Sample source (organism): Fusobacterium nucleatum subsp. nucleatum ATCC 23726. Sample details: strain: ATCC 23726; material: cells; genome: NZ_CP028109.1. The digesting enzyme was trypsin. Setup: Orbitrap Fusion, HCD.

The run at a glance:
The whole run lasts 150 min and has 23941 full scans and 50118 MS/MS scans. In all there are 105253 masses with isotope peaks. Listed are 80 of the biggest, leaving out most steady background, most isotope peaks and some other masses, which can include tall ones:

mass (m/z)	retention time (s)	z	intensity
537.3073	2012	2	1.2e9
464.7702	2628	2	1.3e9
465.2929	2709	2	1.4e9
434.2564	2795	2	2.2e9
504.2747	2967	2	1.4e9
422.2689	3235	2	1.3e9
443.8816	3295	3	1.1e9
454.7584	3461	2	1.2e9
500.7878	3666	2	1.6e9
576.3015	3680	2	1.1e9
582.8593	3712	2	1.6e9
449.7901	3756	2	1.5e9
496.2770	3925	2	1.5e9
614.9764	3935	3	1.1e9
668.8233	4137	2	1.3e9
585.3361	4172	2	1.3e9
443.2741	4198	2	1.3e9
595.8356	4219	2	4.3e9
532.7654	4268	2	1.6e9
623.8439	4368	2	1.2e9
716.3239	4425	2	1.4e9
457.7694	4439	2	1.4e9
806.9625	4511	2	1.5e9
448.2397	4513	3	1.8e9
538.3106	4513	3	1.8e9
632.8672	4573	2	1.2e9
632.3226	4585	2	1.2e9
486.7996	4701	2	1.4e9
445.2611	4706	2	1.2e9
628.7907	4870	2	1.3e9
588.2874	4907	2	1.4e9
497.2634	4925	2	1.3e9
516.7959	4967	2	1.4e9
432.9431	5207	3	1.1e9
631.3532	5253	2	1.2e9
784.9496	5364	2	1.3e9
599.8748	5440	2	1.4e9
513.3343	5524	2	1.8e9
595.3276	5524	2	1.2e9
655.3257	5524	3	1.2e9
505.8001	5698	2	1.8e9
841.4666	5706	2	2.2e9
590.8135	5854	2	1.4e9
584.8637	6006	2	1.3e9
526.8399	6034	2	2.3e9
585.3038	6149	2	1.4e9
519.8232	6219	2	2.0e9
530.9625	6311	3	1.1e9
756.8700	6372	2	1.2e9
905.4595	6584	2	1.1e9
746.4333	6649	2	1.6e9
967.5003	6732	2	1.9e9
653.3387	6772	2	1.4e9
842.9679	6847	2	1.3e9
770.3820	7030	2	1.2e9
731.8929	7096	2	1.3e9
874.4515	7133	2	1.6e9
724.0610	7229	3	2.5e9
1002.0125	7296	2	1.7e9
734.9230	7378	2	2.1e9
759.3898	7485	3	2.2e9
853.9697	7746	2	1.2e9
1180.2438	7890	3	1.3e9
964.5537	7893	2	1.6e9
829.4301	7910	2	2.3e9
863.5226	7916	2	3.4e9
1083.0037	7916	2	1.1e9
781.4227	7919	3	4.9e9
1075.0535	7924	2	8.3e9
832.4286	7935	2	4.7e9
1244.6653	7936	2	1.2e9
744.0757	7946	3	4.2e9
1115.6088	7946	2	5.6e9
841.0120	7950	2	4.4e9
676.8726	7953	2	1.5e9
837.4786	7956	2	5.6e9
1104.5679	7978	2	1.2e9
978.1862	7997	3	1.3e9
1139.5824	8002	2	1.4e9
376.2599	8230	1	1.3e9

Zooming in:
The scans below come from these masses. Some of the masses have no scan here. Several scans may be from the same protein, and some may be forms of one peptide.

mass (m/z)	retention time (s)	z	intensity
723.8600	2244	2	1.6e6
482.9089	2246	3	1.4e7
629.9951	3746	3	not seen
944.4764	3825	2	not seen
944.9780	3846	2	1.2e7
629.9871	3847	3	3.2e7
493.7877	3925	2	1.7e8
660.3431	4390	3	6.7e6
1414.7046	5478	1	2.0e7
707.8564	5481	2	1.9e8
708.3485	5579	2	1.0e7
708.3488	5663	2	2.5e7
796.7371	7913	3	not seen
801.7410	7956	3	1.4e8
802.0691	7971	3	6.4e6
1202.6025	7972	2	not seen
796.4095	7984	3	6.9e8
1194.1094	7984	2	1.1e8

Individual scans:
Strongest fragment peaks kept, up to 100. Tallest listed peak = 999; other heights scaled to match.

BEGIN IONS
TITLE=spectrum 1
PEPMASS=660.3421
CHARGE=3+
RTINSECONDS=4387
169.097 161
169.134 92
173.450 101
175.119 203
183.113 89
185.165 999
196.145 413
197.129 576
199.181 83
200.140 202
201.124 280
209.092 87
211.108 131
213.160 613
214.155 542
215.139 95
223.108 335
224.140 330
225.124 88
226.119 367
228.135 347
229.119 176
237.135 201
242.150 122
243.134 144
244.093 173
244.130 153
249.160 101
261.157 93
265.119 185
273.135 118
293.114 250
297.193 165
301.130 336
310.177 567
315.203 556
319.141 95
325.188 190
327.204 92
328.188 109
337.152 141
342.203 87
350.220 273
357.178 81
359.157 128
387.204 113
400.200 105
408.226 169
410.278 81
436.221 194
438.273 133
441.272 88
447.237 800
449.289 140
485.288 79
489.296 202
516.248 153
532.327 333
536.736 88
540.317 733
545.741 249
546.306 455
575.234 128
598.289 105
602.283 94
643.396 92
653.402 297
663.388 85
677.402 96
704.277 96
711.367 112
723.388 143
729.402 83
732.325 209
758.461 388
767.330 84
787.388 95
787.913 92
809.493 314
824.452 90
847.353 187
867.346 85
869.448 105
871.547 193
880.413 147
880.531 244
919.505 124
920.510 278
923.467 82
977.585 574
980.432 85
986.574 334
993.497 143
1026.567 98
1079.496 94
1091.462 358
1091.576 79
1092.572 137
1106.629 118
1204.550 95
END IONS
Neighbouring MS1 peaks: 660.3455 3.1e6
Possible peptides:
1. QLYETDDKDLVIVHYK (confidence 99%)
Explained peaks: a2+ at 214.155; b2-H2O+ at 224.140; b2-NH3+ at 225.124; b2+ at 242.150; y2+ at 310.177; internal DLV at 328.188; internal IVH at 350.220; internal DDK at 359.157; b3-H2O+ at 387.204; internal VHY at 400.200; internal DLVI at 441.272; y3+ at 447.237; internal VIVH at 449.289; b4-H2O+ at 516.248; b9-H2O++ at 545.741; y4+ at 546.306; b10-H2O++ at 602.283; y12++ at 723.388; b6-H2O+ at 732.325; y6+ at 758.461; y13++ at 787.913; b7-H2O+ at 847.353; y14++ at 869.448; y7+ at 871.547; y8+ at 986.574; b9-NH3+ at 1091.462; b10-NH3+ at 1204.550

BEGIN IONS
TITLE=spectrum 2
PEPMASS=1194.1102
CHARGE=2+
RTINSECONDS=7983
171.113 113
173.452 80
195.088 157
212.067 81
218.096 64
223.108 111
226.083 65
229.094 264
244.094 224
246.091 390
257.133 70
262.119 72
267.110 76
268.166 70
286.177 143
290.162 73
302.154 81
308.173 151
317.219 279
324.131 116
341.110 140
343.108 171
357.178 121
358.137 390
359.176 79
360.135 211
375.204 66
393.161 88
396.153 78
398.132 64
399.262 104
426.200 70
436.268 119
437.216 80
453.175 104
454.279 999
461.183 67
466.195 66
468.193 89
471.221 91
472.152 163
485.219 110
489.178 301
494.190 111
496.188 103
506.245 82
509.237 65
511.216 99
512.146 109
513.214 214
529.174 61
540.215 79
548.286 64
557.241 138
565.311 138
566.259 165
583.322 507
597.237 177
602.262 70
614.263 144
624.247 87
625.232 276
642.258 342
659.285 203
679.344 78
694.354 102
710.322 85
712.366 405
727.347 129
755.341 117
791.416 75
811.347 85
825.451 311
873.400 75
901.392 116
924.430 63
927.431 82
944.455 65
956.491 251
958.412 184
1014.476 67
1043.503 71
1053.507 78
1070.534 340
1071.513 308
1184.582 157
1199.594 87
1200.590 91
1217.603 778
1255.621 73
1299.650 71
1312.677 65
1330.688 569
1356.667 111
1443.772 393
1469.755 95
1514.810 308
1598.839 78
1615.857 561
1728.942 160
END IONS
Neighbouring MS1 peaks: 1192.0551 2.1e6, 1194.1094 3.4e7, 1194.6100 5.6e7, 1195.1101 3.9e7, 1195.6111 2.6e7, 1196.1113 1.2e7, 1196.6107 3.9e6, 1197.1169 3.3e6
Possible peptides:
1. GIMNNEITALIFNMLEEHGIK (confidence 99%)
Explained peaks: b2+ at 171.113; internal HG at 195.088; internal MN-CO at 218.096; internal NE-H2O at 226.083; internal NN at 229.094; internal NE at 244.094; internal MN at 246.091; internal FN at 262.119; internal EH at 267.110; internal ITA-H2O at 268.166; internal ITA at 286.177; b3+ at 302.154; internal HGI at 308.173; y3+ at 317.219; internal EHG at 324.131; internal NEI at 357.178; internal NNE at 358.137; internal IMN at 359.176; internal MNN at 360.135; internal IFN at 375.204; internal FNM at 393.161; internal EEH at 396.153; internal ITAL at 399.262; y4-H2O+ at 436.268; internal EHGI at 437.216; internal EEHG at 453.175; y4+ at 454.279; internal NNEI at 471.221; internal MNNE at 489.178; internal IFNM at 506.245; internal LEEH at 509.237; b5-NH3+ at 513.214; y5-H2O+ at 565.311; y5+ at 583.322; b6-NH3+ at 642.258; b6+ at 659.285; y6-H2O+ at 694.354; y6+ at 712.366; b7-NH3+ at 755.341; y7+ at 825.451; b9-NH3+ at 927.431; b9+ at 944.455; y8+ at 956.491; y9-NH3+ at 1053.507; y9+ at 1070.534; y10-H2O+ at 1199.594; y10-H2O+ 13C at 1200.590; y10+ at 1217.603; y11-H2O+ at 1312.677; y11+ at 1330.688; y12+ at 1443.772; y13+ at 1514.810; y14-NH3+ at 1598.839; y14+ at 1615.857; y15+ at 1728.942

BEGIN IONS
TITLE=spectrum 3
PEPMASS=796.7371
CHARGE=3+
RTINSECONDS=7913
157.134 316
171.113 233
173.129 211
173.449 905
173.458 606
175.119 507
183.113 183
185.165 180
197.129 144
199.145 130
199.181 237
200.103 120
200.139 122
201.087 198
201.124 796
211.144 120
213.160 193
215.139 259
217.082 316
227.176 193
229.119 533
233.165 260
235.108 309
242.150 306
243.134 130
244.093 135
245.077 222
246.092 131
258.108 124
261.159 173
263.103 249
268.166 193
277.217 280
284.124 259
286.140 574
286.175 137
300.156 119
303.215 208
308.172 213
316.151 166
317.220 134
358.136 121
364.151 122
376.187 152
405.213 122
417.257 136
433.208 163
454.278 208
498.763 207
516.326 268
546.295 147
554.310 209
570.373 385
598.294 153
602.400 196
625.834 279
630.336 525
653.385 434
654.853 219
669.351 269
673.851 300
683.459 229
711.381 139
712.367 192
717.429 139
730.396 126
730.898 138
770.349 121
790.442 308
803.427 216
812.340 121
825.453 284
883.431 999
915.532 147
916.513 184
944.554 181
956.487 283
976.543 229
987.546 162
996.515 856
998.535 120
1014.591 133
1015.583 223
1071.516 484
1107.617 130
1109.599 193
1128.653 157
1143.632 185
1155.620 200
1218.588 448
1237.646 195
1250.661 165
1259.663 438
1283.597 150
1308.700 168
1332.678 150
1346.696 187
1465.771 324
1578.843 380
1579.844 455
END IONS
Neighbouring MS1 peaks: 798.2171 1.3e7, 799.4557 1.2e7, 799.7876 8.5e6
Relative to scan 2, this peptide measures about 0.98 Da heavier. Shared peaks include scan 2's b2+, y3+, y4+, y6+, y7+ and y8+. Shifted by that mass: scan 2's y9+ to 1071.516, y10+ to 1218.588.
Possible peptides:
1. GIMNNEITALIFN[+0.9840]MLEEHGIK (confidence 90%)
Explained peaks: b2+ at 171.113; y3+ at 317.220; y4+ at 454.278; y6+ at 712.367; y7+ at 825.453; y8+ at 956.487; y9+ at 1071.516; y10+ at 1218.588

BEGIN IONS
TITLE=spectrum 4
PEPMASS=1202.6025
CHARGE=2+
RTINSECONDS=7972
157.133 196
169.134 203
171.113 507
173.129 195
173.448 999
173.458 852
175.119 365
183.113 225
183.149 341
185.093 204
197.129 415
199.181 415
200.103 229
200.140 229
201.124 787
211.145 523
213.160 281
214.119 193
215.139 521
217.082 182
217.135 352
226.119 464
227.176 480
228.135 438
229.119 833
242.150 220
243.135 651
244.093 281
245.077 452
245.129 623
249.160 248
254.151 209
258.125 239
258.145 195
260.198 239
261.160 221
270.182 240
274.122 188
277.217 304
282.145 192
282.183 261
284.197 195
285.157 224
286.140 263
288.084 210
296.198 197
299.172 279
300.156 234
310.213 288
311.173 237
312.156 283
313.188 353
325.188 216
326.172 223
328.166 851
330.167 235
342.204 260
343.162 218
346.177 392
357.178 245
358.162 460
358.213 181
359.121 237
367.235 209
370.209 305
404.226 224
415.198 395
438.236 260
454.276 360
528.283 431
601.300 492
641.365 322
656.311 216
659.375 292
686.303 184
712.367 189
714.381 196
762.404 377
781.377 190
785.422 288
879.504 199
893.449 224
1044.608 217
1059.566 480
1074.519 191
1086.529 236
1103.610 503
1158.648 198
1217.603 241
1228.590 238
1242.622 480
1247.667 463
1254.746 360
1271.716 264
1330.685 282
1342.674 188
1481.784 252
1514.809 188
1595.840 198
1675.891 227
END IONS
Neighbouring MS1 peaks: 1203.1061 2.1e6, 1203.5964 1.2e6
Possible peptides:
1. GIM[+15.9949]N[+0.9840]NEITALIFNMLEEHGIK (confidence 25%)
2. GIM[+15.9949]NN[+0.9840]EITALIFNMLEEHGIK (confidence 20%)
Explained peaks for the first candidate: b2+ at 171.113; b3-CH4SO+ at 254.151; y2+ at 260.198; y4+ at 454.276; y6+ at 712.367; b10+ at 1074.519; y10+ at 1217.603; y11+ at 1330.685; y13+ at 1514.809

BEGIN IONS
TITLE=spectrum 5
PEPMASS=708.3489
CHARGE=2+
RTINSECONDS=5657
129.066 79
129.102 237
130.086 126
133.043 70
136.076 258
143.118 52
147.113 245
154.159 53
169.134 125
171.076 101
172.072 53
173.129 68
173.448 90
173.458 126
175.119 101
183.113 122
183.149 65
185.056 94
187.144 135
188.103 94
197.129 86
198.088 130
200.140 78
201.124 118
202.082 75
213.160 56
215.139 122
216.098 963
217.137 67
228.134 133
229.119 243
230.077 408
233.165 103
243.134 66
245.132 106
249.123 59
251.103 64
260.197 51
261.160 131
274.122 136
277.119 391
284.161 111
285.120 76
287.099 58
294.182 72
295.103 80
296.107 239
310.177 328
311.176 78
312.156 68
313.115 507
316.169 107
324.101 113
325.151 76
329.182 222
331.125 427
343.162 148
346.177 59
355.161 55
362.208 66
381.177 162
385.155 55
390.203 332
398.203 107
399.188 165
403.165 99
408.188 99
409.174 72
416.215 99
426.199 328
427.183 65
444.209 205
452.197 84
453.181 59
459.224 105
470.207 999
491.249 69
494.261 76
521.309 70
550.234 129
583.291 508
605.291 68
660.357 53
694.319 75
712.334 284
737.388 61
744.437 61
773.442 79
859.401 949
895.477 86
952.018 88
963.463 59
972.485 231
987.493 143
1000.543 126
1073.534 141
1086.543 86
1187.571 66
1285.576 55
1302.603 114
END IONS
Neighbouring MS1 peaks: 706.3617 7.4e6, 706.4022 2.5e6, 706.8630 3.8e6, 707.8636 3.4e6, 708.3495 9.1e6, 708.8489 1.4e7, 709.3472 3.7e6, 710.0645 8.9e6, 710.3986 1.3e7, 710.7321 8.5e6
Possible peptides:
1. IN[+0.9840]NTIFEIC[+57.0215]YK (confidence 98%)
Explained peaks: y1-H2O+ at 129.102; y1-NH3+ at 130.086; immonium C(cam) at 133.043; immonium Y at 136.076; y1+ at 147.113; a2+ at 201.124; b2+ at 229.119; y2+ at 310.177; internal N[+0.9840]NT-H2O at 313.115; b3-H2O+ at 325.151; internal NTI at 329.182; internal N[+0.9840]NT at 331.125; b3+ at 343.162; internal TIF at 362.208; internal EIC[+57.0215]-H2O at 385.155; internal IFE at 390.203; internal EIC[+57.0215] at 403.165; a4+ at 416.215; b4-H2O+ at 426.199; b4-NH3+ at 427.183; b4+ at 444.209; y3-H2O+ at 452.197; y3-NH3+ at 453.181; y3+ at 470.207; internal TIFE at 491.249; internal FEIC[+57.0215] at 550.234; y4+ at 583.291; y5-H2O+ at 694.319; y5+ at 712.334; y6+ at 859.401; y7+ at 972.485; y8+ at 1073.534; y9+ at 1187.571; y10-NH3+ at 1285.576; y10+ at 1302.603

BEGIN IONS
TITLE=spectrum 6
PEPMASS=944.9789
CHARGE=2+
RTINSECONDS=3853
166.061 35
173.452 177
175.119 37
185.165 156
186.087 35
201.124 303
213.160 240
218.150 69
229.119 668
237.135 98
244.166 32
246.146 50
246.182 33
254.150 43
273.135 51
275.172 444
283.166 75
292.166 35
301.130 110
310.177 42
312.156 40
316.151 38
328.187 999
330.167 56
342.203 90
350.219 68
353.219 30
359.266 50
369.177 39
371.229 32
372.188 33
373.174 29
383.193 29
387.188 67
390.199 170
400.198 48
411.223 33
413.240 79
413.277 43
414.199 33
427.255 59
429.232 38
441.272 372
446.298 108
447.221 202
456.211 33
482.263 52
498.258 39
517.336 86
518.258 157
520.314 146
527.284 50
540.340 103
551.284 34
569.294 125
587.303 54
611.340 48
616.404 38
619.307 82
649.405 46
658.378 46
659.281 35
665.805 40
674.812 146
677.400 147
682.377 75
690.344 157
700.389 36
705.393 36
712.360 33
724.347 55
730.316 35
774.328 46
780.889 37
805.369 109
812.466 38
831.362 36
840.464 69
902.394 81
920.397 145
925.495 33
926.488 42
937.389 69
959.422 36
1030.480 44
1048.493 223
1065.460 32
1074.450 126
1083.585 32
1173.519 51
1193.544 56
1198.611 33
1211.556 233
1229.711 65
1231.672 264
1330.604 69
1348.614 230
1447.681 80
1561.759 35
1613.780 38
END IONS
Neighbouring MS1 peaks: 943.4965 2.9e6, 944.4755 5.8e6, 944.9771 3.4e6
Possible peptides:
1. DLVIVHYKDDATAGN[+0.9840]GAK with an M+1 precursor (confidence 90%)
Explained peaks: internal LV-CO at 185.165; a2+ at 201.124; internal LV at 213.160; y2+ at 218.150; b2+ at 229.119; internal VH at 237.135; internal HY-CO at 273.135; y3+ at 275.172; internal YK at 292.166; internal HY at 301.130; b3-H2O+ at 310.177; b3+ at 328.187; internal IVH at 350.219; y4-H2O+ at 372.188; y4-NH3+ at 373.174; y4+ at 390.199; internal VHY at 400.198; a4+ at 413.277; b4+ at 441.272; y5+ at 447.221; y6+ at 518.258; b5+ at 540.340; y7+ at 619.307; a6+ at 649.405; y13-H2O++ at 665.805; y13++ at 674.812; b6+ at 677.400; y8+ at 690.344; b13-H2O++ at 712.360; y14++ at 724.347; y15++ at 780.889; y9+ at 805.369; a7+ at 812.466; b7+ at 840.464; y10-H2O+ at 902.394; y10+ at 920.397; y11-H2O+ at 1030.480; y11+ at 1048.493; b9+ at 1083.585; y12-H2O+ at 1193.544; b10+ at 1198.611; y12+ at 1211.556; y13-H2O+ at 1330.604; y13+ at 1348.614; y14+ at 1447.681; b15+ at 1613.780

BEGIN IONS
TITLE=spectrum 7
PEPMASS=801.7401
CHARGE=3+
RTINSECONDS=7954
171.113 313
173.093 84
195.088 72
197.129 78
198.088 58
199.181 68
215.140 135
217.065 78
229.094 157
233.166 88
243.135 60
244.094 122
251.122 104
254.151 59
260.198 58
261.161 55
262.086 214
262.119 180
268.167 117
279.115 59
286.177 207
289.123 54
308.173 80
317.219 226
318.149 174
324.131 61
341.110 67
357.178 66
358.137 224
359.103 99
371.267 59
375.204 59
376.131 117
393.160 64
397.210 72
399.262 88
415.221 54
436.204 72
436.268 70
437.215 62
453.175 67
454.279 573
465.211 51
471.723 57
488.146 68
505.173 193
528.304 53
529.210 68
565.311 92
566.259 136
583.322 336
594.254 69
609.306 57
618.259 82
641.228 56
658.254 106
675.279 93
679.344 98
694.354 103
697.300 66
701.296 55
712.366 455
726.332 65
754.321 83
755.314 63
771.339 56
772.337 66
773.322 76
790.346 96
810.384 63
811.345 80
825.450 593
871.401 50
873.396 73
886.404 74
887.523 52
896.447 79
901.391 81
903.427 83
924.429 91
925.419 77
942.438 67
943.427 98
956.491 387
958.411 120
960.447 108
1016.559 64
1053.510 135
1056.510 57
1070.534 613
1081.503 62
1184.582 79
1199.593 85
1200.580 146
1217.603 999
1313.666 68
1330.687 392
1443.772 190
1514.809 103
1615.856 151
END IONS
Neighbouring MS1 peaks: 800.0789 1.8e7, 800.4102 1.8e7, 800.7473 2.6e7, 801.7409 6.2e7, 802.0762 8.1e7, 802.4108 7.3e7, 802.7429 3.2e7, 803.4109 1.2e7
Relative to scan 2, the neutral mass is about 15.99 Da heavier. Shared peaks include that scan's y7+, y8+, y9+, y10+, y11+, y12+, y13+ and y14+. Shifted by that mass: scan 2's b3+ to 318.149, b6+ to 675.279, b9+ to 960.447.
Possible peptides:
1. GIM[+15.9949]NNEITALIFNMLEEHGIK (confidence 99%)
Explained peaks: b2+ at 171.113; internal TA at 173.093; internal HG at 195.088; internal IT-H2O at 197.129; internal IT at 215.140; internal NN at 229.094; internal IF-CO at 233.166; internal EI at 243.135; internal NE at 244.094; b3-CH4SO+ at 254.151; y2+ at 260.198; internal IF at 261.161; internal M[+15.9949]N at 262.086; internal FN at 262.119; internal ITA-H2O at 268.167; internal ITA at 286.177; internal HGI at 308.173; y3+ at 317.219; b3+ at 318.149; internal EHG at 324.131; internal NEI at 357.178; internal NNE at 358.137; internal IFN at 375.204; internal M[+15.9949]NN at 376.131; internal FNM at 393.160; internal ITAL at 399.262; internal EITA at 415.221; y4-H2O+ at 436.268; internal EHGI at 437.215; internal EEHG at 453.175; y4+ at 454.279; internal M[+15.9949]NNE at 505.173; b5-NH3+ at 529.210; y5-H2O+ at 565.311; y5+ at 583.322; y10++ at 609.306; b6-NH3+ at 658.254; b6+ at 675.279; y6-H2O+ at 694.354; y6+ at 712.366; b7-NH3+ at 771.339; y7+ at 825.450; b8-H2O+ at 871.401; b9-CH4SO+ at 896.447; b9-H2O+ at 942.438; b9-NH3+ at 943.427; y8+ at 956.491; b9+ at 960.447; y9-NH3+ at 1053.510; b10-NH3+ at 1056.510; y9+ at 1070.534; y10-H2O+ at 1199.593; y10-NH3+ at 1200.580; y10+ at 1217.603; y11-NH3+ at 1313.666; y11+ at 1330.687; y12+ at 1443.772; y13+ at 1514.809; y14+ at 1615.856

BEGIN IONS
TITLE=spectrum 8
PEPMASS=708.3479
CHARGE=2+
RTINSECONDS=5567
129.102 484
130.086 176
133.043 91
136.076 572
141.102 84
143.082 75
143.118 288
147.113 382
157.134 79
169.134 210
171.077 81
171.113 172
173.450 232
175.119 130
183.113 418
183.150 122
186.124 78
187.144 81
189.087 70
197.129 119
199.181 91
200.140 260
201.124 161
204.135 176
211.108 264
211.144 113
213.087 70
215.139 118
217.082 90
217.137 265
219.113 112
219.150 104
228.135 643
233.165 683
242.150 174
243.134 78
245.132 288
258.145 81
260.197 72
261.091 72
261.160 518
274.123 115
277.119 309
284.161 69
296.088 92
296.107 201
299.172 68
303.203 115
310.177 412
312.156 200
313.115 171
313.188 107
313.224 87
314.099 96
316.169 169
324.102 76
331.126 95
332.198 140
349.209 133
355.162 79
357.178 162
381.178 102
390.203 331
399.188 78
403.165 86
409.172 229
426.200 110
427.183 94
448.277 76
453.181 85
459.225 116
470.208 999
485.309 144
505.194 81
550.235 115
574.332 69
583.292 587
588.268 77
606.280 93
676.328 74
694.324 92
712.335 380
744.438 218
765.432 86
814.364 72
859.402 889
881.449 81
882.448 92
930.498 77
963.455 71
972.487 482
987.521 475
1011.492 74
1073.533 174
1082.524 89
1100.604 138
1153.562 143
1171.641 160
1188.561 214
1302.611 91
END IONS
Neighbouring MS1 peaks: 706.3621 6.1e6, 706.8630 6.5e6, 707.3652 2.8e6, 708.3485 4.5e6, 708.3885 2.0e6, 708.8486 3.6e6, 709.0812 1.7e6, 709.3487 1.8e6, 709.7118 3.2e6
The same precursor as scan 5, but 2 min earlier. A modification may sit on another residue here, which would move the fragments between the two sites. Recurring here: that scan's y2+, y3+, y4+, y5+, y6+, y7+, y8+ and y10+.
Possible peptides:
1. INN[+0.9840]TIFEIC[+57.0215]YK (confidence 99%)
Explained peaks: y1-H2O+ at 129.102; y1-NH3+ at 130.086; immonium C(cam) at 133.043; immonium Y at 136.076; y1+ at 147.113; a2+ at 200.140; b2-NH3+ at 211.108; b2+ at 228.135; y2+ at 310.177; internal NN[+0.9840]T-H2O at 313.115; internal NN[+0.9840]T at 331.126; internal IFE at 390.203; internal EIC[+57.0215] at 403.165; b4-H2O+ at 426.200; b4-NH3+ at 427.183; y3-NH3+ at 453.181; y3+ at 470.208; internal FEIC[+57.0215] at 550.235; y4+ at 583.292; y5-H2O+ at 694.324; y5+ at 712.335; y6+ at 859.402; y7+ at 972.487; y8+ at 1073.533; y9+ at 1188.561; y10+ at 1302.611

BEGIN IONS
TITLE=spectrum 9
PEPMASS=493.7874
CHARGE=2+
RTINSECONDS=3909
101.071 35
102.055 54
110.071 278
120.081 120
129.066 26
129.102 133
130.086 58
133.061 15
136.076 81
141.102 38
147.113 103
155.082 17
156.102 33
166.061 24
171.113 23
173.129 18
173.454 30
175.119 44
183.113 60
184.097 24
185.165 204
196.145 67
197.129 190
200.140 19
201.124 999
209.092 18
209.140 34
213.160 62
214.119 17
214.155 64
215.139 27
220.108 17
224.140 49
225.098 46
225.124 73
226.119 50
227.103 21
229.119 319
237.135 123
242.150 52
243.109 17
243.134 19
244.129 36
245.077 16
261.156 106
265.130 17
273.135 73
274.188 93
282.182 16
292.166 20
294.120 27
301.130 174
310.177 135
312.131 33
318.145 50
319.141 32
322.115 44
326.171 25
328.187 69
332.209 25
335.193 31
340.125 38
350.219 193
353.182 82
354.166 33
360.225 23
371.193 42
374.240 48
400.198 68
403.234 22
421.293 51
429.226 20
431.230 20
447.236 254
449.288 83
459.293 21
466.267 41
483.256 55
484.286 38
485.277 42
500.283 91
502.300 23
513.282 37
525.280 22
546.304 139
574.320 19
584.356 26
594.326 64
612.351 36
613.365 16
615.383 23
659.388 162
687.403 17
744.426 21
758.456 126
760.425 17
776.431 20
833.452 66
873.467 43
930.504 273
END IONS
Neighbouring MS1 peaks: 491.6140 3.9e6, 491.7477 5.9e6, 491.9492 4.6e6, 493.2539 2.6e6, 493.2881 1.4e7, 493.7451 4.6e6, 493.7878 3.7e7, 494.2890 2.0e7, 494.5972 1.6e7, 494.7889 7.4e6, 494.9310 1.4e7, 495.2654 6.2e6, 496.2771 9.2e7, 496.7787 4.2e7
Against scan 1, the neutral mass is about 992.44 Da lighter. Shared peaks include that scan's y2+, y3+, y4+ and y6+.
Possible peptides:
1. DLVIVHYK (confidence 99%)
Explained peaks: immonium H at 110.071; y1-H2O+ at 129.102; y1-NH3+ at 130.086; immonium Y at 136.076; y1+ at 147.113; a2+ at 201.124; b2+ at 229.119; y2-H2O+ at 292.166; y2+ at 310.177; b3+ at 328.187; internal IVH at 350.219; internal VHY at 400.198; y3-H2O+ at 429.226; y3+ at 447.236; internal VIVH at 449.288; precursor-NH3++ at 485.277; internal IVHY at 513.282; y4+ at 546.304; y5+ at 659.388; y6+ at 758.456
Likely co-fragmented peptide: LGELDVNVK/2 at m/z 493.78, with b2+ at 171.113; y3+ at 360.225; y4+ at 459.293; y5+ at 574.320; y6+ at 687.403; y8+ at 873.467

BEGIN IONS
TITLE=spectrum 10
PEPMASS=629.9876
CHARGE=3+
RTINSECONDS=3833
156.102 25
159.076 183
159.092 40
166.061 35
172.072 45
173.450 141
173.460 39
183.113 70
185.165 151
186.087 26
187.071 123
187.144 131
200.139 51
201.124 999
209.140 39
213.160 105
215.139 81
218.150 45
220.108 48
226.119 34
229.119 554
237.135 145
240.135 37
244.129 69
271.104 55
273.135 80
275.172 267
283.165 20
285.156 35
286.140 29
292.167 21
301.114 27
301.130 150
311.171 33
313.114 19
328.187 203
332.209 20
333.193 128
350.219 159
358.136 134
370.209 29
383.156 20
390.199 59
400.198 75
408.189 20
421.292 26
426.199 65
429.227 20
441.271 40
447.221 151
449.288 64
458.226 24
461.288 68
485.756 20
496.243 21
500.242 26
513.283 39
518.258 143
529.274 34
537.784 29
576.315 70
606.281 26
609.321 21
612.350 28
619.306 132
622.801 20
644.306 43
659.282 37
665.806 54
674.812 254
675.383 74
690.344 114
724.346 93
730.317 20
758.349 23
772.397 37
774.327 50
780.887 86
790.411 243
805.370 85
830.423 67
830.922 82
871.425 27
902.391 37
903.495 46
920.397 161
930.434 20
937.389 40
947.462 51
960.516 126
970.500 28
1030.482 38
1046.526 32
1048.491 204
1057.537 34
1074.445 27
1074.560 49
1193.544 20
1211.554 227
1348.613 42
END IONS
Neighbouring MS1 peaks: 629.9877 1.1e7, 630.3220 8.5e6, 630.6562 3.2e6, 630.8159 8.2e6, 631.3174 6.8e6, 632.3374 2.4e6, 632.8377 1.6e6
Compared with scan 9, the neutral mass is about 901.38 Da heavier. Recurring here: that scan's b2+ and b3+. Moved by the same mass: scan 9's y1+ to 1048.491 (y11+ here), y2+ to 1211.554 (y12+ here), y3+ to 1348.613 (y13+ here).
Possible peptides:
1. DLVIVHYKDDATAGN[+0.9840]GAK (confidence 99%)
Explained peaks: internal DA-CO at 159.076; internal LV-CO at 185.165; internal DA at 187.071; y2-H2O+ at 200.139; a2+ at 201.124; internal VH-CO at 209.140; internal LV at 213.160; y2+ at 218.150; b2+ at 229.119; internal VH at 237.135; internal KD at 244.129; internal HY-CO at 273.135; y3+ at 275.172; internal YK at 292.167; internal AGN[+0.9840]G at 301.114; internal HY at 301.130; b3+ at 328.187; internal IVH at 350.219; y4+ at 390.199; internal VHY at 400.198; internal HYK at 429.227; b4+ at 441.271; y5+ at 447.221; internal VIVH at 449.288; internal IVHY at 513.283; y6+ at 518.258; y12++ at 606.281; y7+ at 619.306; y13-H2O++ at 665.806; y13++ at 674.812; y8+ at 690.344; y14++ at 724.346; y15++ at 780.887; y9+ at 805.370; y16++ at 830.423; y16++ 13C at 830.922; b17++ at 871.425; y10-H2O+ at 902.391; y10+ at 920.397; y11-H2O+ at 1030.482; y11+ at 1048.491; y12-H2O+ at 1193.544; y12+ at 1211.554; y13+ at 1348.613

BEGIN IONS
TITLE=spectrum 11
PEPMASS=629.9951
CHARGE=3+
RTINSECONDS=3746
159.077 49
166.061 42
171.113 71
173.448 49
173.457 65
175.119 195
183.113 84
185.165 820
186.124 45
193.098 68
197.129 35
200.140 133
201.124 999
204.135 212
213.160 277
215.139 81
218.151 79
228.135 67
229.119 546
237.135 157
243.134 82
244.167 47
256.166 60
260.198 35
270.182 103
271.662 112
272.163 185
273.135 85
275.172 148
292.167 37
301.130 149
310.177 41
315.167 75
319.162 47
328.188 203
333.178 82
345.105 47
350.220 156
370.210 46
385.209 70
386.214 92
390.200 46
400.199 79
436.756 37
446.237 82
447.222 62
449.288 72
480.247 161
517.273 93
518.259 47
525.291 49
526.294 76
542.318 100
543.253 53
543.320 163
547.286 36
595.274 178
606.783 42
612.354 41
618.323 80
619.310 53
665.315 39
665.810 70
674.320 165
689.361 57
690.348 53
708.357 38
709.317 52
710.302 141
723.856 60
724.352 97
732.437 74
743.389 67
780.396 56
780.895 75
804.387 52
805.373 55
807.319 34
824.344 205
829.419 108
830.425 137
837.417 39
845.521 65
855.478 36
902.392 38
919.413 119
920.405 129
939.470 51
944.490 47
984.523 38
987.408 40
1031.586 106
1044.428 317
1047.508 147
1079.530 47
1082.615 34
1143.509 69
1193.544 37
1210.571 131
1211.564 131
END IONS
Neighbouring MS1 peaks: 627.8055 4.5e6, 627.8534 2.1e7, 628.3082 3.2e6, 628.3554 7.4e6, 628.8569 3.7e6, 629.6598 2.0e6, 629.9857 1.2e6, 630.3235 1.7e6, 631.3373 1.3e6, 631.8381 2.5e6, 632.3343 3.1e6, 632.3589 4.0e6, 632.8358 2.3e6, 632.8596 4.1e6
Possible peptides:
1. DLVIVHYKDDATAGNGAK with an M+1 precursor (confidence 99%)
Explained peaks: y2-H2O+ at 200.140; a2+ at 201.124; y2+ at 218.151; b2+ at 229.119; y3+ at 275.172; b3-H2O+ at 310.177; b3+ at 328.188; internal IVH at 350.220; internal VHY at 400.199; y5+ at 446.237; internal VIVH at 449.288; y6+ at 517.273; y7+ at 618.323; y13-H2O++ at 665.315; y13-NH3++ at 665.810; y13++ at 674.320; y8+ at 689.361; y14++ at 723.856; y14++ 13C at 724.352; y15++ at 780.396; y15++ 13C at 780.895; y9+ at 804.387; y10-NH3+ at 902.392; y10+ at 919.413; y11+ at 1047.508; y12-NH3+ at 1193.544; y12+ at 1210.571; y12+ 13C at 1211.564

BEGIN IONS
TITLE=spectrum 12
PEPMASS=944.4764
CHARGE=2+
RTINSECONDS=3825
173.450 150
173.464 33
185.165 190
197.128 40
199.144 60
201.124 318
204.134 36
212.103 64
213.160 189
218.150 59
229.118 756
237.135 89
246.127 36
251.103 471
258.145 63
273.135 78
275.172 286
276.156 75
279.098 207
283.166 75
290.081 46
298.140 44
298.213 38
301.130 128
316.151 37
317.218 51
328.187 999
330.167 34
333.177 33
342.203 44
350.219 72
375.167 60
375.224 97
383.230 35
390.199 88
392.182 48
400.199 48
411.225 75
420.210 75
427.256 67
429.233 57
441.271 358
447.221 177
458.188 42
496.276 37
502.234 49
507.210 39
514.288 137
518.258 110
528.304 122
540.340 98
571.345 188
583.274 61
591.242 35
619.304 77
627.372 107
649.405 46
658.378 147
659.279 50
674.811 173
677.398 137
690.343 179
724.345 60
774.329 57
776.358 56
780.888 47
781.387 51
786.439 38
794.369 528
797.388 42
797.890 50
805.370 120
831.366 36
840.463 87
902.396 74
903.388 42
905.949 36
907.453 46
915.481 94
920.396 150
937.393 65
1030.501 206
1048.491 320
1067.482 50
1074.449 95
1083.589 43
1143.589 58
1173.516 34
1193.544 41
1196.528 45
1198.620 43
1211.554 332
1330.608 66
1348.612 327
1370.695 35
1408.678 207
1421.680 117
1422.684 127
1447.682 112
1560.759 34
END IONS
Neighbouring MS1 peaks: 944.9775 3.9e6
Same neutral mass as scan 10, in a different charge state and at about the same time. Recurring here: that scan's y9+, y10+, y11+, y12+, y13+, y13++, y14++ and y15++.
Possible peptides:
1. DLVIVHYKDDATAGN[+0.9840]GAK (confidence 98%)
Explained peaks: internal LV-CO at 185.165; a2+ at 201.124; internal LV at 213.160; y2+ at 218.150; b2+ at 229.118; internal VH at 237.135; y3-NH3+ at 258.145; internal HY-CO at 273.135; y3+ at 275.172; internal HY at 301.130; b3+ at 328.187; internal IVH at 350.219; y4+ at 390.199; internal VHY at 400.199; b4+ at 441.271; y5+ at 447.221; y6+ at 518.258; b5+ at 540.340; y7+ at 619.304; a6+ at 649.405; y13++ at 674.811; b6+ at 677.398; y8+ at 690.343; y14++ at 724.345; y15++ at 780.888; y15++ 13C at 781.387; y9+ at 805.370; b7+ at 840.463; y10+ at 920.396; y11+ at 1048.491; b9+ at 1083.589; y12-H2O+ at 1193.544; b10+ at 1198.620; y12+ at 1211.554; y13-H2O+ at 1330.608; y13+ at 1348.612; b12+ at 1370.695; y14+ at 1447.682; y15+ at 1560.759

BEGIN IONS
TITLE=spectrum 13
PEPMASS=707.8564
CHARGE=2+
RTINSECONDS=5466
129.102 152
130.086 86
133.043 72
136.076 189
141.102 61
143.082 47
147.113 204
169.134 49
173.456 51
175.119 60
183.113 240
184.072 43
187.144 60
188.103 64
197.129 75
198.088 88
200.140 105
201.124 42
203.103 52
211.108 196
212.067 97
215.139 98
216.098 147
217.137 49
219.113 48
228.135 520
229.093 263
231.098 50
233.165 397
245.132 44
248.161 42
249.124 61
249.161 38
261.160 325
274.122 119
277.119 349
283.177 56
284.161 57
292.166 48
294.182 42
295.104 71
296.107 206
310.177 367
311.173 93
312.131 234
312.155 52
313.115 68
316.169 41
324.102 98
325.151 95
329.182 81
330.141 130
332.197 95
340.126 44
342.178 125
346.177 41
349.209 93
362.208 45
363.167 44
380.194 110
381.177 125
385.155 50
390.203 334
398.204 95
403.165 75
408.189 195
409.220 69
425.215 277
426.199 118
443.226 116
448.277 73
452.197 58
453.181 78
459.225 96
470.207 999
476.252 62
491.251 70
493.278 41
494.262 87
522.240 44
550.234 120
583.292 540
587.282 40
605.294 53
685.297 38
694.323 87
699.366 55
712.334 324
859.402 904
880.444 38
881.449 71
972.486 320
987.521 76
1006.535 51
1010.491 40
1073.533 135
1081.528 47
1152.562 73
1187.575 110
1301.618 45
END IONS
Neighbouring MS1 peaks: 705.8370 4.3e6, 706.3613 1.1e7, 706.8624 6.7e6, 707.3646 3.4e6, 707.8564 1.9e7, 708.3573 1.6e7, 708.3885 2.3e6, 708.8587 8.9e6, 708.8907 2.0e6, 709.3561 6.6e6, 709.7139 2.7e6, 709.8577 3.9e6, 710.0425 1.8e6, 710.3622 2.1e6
Relative to scan 8, this peptide measures about 0.98 Da lighter. Shared peaks include scan 8's y1+, y2+, y3+, y4+, y5+, y6+, y7+ and y8+. Shifted by that mass: that scan's y9+ to 1187.575, y10+ to 1301.618.
Possible peptides:
1. INNTIFEIC[+57.0215]YK (confidence 99%)
Explained peaks: y1-H2O+ at 129.102; y1-NH3+ at 130.086; immonium C(cam) at 133.043; immonium Y at 136.076; y1+ at 147.113; internal TI-CO at 187.144; internal NT-CO at 188.103; internal TI-H2O at 197.129; internal NT-H2O at 198.088; a2+ at 200.140; b2-NH3+ at 211.108; internal TI at 215.139; internal NT at 216.098; b2+ at 228.135; internal NN at 229.093; internal IF-CO at 233.165; internal FE-CO at 249.124; internal IF at 261.160; internal IC[+57.0215] at 274.122; internal FE at 277.119; y2-H2O+ at 292.166; internal C[+57.0215]Y-CO at 296.107; y2+ at 310.177; internal NTI-H2O at 311.173; internal NNT-H2O at 312.131; internal C[+57.0215]Y at 324.102; b3-NH3+ at 325.151; internal NTI at 329.182; internal NNT at 330.141; b3+ at 342.178; internal TIF at 362.208; internal EIC[+57.0215]-H2O at 385.155; internal IFE at 390.203; internal EIC[+57.0215] at 403.165; b4-H2O+ at 425.215; b4-NH3+ at 426.199; b4+ at 443.226; y3-H2O+ at 452.197; y3-NH3+ at 453.181; y3+ at 470.207; internal NTIF at 476.252; internal TIFE at 491.251; internal FEIC[+57.0215] at 550.234; y4+ at 583.292; y5-H2O+ at 694.323; y5+ at 712.334; y6+ at 859.402; y7+ at 972.486; y8+ at 1073.533; y9+ at 1187.575; y10+ at 1301.618

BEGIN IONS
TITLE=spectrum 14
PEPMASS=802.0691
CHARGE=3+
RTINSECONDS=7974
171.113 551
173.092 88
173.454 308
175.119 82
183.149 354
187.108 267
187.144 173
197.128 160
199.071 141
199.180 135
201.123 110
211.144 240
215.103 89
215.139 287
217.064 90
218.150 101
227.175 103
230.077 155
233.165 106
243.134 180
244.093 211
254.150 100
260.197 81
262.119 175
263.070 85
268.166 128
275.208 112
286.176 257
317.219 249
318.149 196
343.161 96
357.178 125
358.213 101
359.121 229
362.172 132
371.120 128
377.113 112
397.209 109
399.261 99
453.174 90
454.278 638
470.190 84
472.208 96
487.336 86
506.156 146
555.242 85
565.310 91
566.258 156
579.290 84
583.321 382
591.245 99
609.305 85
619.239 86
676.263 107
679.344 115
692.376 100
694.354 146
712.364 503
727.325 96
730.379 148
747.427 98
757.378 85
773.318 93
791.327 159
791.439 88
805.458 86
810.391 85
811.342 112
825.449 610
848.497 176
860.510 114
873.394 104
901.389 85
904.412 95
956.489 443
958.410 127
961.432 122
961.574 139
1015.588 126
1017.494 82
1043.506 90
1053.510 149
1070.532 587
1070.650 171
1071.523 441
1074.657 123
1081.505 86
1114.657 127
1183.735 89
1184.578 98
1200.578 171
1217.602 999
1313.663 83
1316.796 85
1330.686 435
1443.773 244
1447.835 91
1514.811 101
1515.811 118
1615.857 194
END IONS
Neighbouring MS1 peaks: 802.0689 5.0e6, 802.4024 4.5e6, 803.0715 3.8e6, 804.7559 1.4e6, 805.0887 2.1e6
Against scan 7, the neutral mass is about 0.99 Da heavier. Recurring here: that scan's y8+, y9+, y10+, y10++, y11+, y12+, y13+ and y14+. Shifted by that mass: scan 7's b6+ to 676.263, b9+ to 961.432.
Possible peptides:
1. GIM[+15.9949]N[+0.9840]NEITALIFNMLEEHGIK (confidence 55%)
2. GIM[+15.9949]NN[+0.9840]EITALIFNMLEEHGIK (confidence 45%)
The fragments leave the site open.
Explained peaks for the first candidate: b2+ at 171.113; internal TA at 173.092; internal IT-CO at 187.144; internal IT-H2O at 197.128; internal LI-CO at 199.180; internal IT at 215.139; internal LI at 227.175; internal N[+0.9840]N at 230.077; internal EI at 243.134; internal NE at 244.093; b3-CH4SO+ at 254.150; y2+ at 260.197; internal FN at 262.119; internal M[+15.9949]N[+0.9840] at 263.070; internal ITA-H2O at 268.166; internal ITA at 286.176; y3+ at 317.219; b3+ at 318.149; internal NEI at 357.178; internal N[+0.9840]NE at 359.121; internal M[+15.9949]N[+0.9840]N at 377.113; internal ITAL at 399.261; internal EEHG at 453.174; y4+ at 454.278; internal N[+0.9840]NEI at 472.208; internal M[+15.9949]N[+0.9840]NE at 506.156; y5-H2O+ at 565.310; y5+ at 583.321; y10++ at 609.305; b6+ at 676.263; y6-H2O+ at 694.354; y6+ at 712.364; y7+ at 825.449; y8+ at 956.489; b9+ at 961.432; y9-NH3+ at 1053.510; y9+ at 1070.532; y10-NH3+ at 1200.578; y10+ at 1217.602; y11-NH3+ at 1313.663; y11+ at 1330.686; y12+ at 1443.773; y13+ at 1514.811; y13+ 13C at 1515.811; y14+ at 1615.857

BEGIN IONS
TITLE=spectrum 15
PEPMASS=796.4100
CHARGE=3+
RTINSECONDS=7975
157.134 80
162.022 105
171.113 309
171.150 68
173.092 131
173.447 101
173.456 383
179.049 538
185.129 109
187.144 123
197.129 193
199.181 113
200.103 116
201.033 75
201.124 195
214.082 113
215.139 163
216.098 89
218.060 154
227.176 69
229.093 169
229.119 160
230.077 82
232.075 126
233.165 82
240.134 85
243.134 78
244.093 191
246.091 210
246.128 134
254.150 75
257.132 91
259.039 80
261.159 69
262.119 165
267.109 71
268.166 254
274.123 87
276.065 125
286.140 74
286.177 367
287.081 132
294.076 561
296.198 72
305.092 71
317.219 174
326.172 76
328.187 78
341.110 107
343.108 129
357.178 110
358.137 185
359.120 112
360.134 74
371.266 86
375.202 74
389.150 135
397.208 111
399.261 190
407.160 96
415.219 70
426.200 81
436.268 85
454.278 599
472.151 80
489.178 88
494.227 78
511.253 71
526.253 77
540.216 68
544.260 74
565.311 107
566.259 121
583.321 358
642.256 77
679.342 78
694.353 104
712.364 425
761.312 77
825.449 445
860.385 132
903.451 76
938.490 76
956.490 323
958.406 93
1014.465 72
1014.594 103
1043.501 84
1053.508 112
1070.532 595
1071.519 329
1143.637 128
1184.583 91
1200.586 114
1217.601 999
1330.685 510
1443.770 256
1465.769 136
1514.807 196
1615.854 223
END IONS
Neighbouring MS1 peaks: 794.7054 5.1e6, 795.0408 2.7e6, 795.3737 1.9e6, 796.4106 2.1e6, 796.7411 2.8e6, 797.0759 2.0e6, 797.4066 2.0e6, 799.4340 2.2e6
Same neutral mass as scan 2, in a different charge state and at about the same time. Shared peaks include that scan's y7+, y8+, y9+, y10+, y11+, y12+, y13+ and y14+.
Possible peptides:
1. GIMNNEITALIFNMLEEHGIK (confidence 99%)
Explained peaks: b2+ at 171.113; internal ITA-H2O at 268.166; internal ITA at 286.177; y3+ at 317.219; internal NEI at 357.178; internal NNE at 358.137; internal MNN at 360.134; internal IFN at 375.202; internal ITAL at 399.261; internal EITA at 415.219; y4-H2O+ at 436.268; y4+ at 454.278; internal MNNE at 489.178; y5-H2O+ at 565.311; y5+ at 583.321; b6-NH3+ at 642.256; y6-H2O+ at 694.353; y6+ at 712.364; y7+ at 825.449; y8+ at 956.490; y9-NH3+ at 1053.508; y9+ at 1070.532; y10+ at 1217.601; y11+ at 1330.685; y12+ at 1443.770; y13+ at 1514.807; y14+ at 1615.854

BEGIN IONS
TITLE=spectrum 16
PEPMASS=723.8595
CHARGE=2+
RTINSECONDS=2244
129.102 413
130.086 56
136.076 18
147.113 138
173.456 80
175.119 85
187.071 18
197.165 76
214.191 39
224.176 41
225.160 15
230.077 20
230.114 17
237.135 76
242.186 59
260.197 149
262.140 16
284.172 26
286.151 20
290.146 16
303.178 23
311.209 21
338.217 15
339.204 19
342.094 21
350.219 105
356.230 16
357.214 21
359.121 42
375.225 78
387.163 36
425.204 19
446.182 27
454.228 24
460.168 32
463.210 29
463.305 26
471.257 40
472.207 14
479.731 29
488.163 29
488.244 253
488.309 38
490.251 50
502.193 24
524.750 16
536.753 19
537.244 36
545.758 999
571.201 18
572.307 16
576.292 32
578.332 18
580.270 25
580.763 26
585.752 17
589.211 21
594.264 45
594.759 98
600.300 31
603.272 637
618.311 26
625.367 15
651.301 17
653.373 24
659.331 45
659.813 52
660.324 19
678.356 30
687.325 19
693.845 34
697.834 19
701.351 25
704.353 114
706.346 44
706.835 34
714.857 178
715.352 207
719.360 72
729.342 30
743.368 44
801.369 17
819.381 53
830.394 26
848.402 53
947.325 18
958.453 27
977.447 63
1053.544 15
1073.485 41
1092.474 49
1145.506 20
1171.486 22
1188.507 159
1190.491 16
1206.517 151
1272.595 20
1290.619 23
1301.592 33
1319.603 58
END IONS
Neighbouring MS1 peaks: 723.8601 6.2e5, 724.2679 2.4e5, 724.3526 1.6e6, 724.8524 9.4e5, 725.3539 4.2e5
Possible peptides:
1. KLN[+0.9840]DRDQLC[+57.0215]QR (confidence 90%)
Explained peaks: y1+ at 175.119; a2+ at 214.191; b2-H2O+ at 224.176; b2-NH3+ at 225.160; b2+ at 242.186; y2-NH3+ at 286.151; y2+ at 303.178; b3-H2O+ at 339.204; b3+ at 357.214; internal N[+0.9840]DR at 387.163; y3-NH3+ at 446.182; b4-H2O+ at 454.228; y3+ at 463.210; y7-NH3++ at 479.731; y7++ at 488.244; internal N[+0.9840]DRD at 502.193; y8-H2O++ at 536.753; y8-NH3++ at 537.244; y8++ at 545.758; y4+ at 576.292; y9-H2O++ at 594.264; y9-NH3++ at 594.759; y9++ at 603.272; y10-NH3++ at 651.301; y10++ at 659.813; y5-NH3+ at 687.325; y5+ at 704.353; precursor-H2O++ at 714.857; precursor-NH3++ at 715.352; b6+ at 743.368; y6-H2O+ at 801.369; y6+ at 819.381; y7-NH3+ at 958.453; y8-NH3+ at 1073.485; y9-NH3+ at 1188.507; b10+ at 1272.595; y10-NH3+ at 1301.592

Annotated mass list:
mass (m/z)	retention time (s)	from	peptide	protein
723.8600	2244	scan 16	KLN[+0.9840]DRDQLC[+57.0215]QR	purC
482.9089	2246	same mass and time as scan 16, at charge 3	KLN[+0.9840]DRDQLC[+57.0215]QR	purC
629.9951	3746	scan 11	DLVIVHYKDDATAGNGAK with an M+1 precursor	purC
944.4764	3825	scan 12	DLVIVHYKDDATAGN[+0.9840]GAK	purC
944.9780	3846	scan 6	DLVIVHYKDDATAGN[+0.9840]GAK with an M+1 precursor	purC
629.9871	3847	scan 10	DLVIVHYKDDATAGN[+0.9840]GAK	purC
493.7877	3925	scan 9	DLVIVHYK	purC
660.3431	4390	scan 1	QLYETDDKDLVIVHYK	purC
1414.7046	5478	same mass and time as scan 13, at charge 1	INNTIFEIC[+57.0215]YK	a variant or close relative of purC
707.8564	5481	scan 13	INNTIFEIC[+57.0215]YK	a variant or close relative of purC
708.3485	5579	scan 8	INN[+0.9840]TIFEIC[+57.0215]YK	a variant or close relative of purC
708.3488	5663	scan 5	IN[+0.9840]NTIFEIC[+57.0215]YK	a variant or close relative of purC
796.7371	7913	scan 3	GIMNNEITALIFN[+0.9840]MLEEHGIK	purC
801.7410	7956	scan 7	GIM[+15.9949]NNEITALIFNMLEEHGIK	purC
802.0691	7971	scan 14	GIM[+15.9949]N[+0.9840]NEITALIFNMLEEHGIK (site uncertain)	purC
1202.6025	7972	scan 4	GIM[+15.9949]N[+0.9840]NEITALIFNMLEEHGIK (only a guess)	purC, if the peptide is right
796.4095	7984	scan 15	GIMNNEITALIFNMLEEHGIK	purC
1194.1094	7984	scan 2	GIMNNEITALIFNMLEEHGIK	purC

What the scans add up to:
- Scans 1, 2, 3, 5, 6, 7, 8, 9, 10, 11, 12, 13, 14, 15 and 16: 6 peptides of Phosphoribosylaminoimidazole-succinocarboxamide synthase (purC, Q8REV1) or of its close relatives. Scan 4 may belong here too.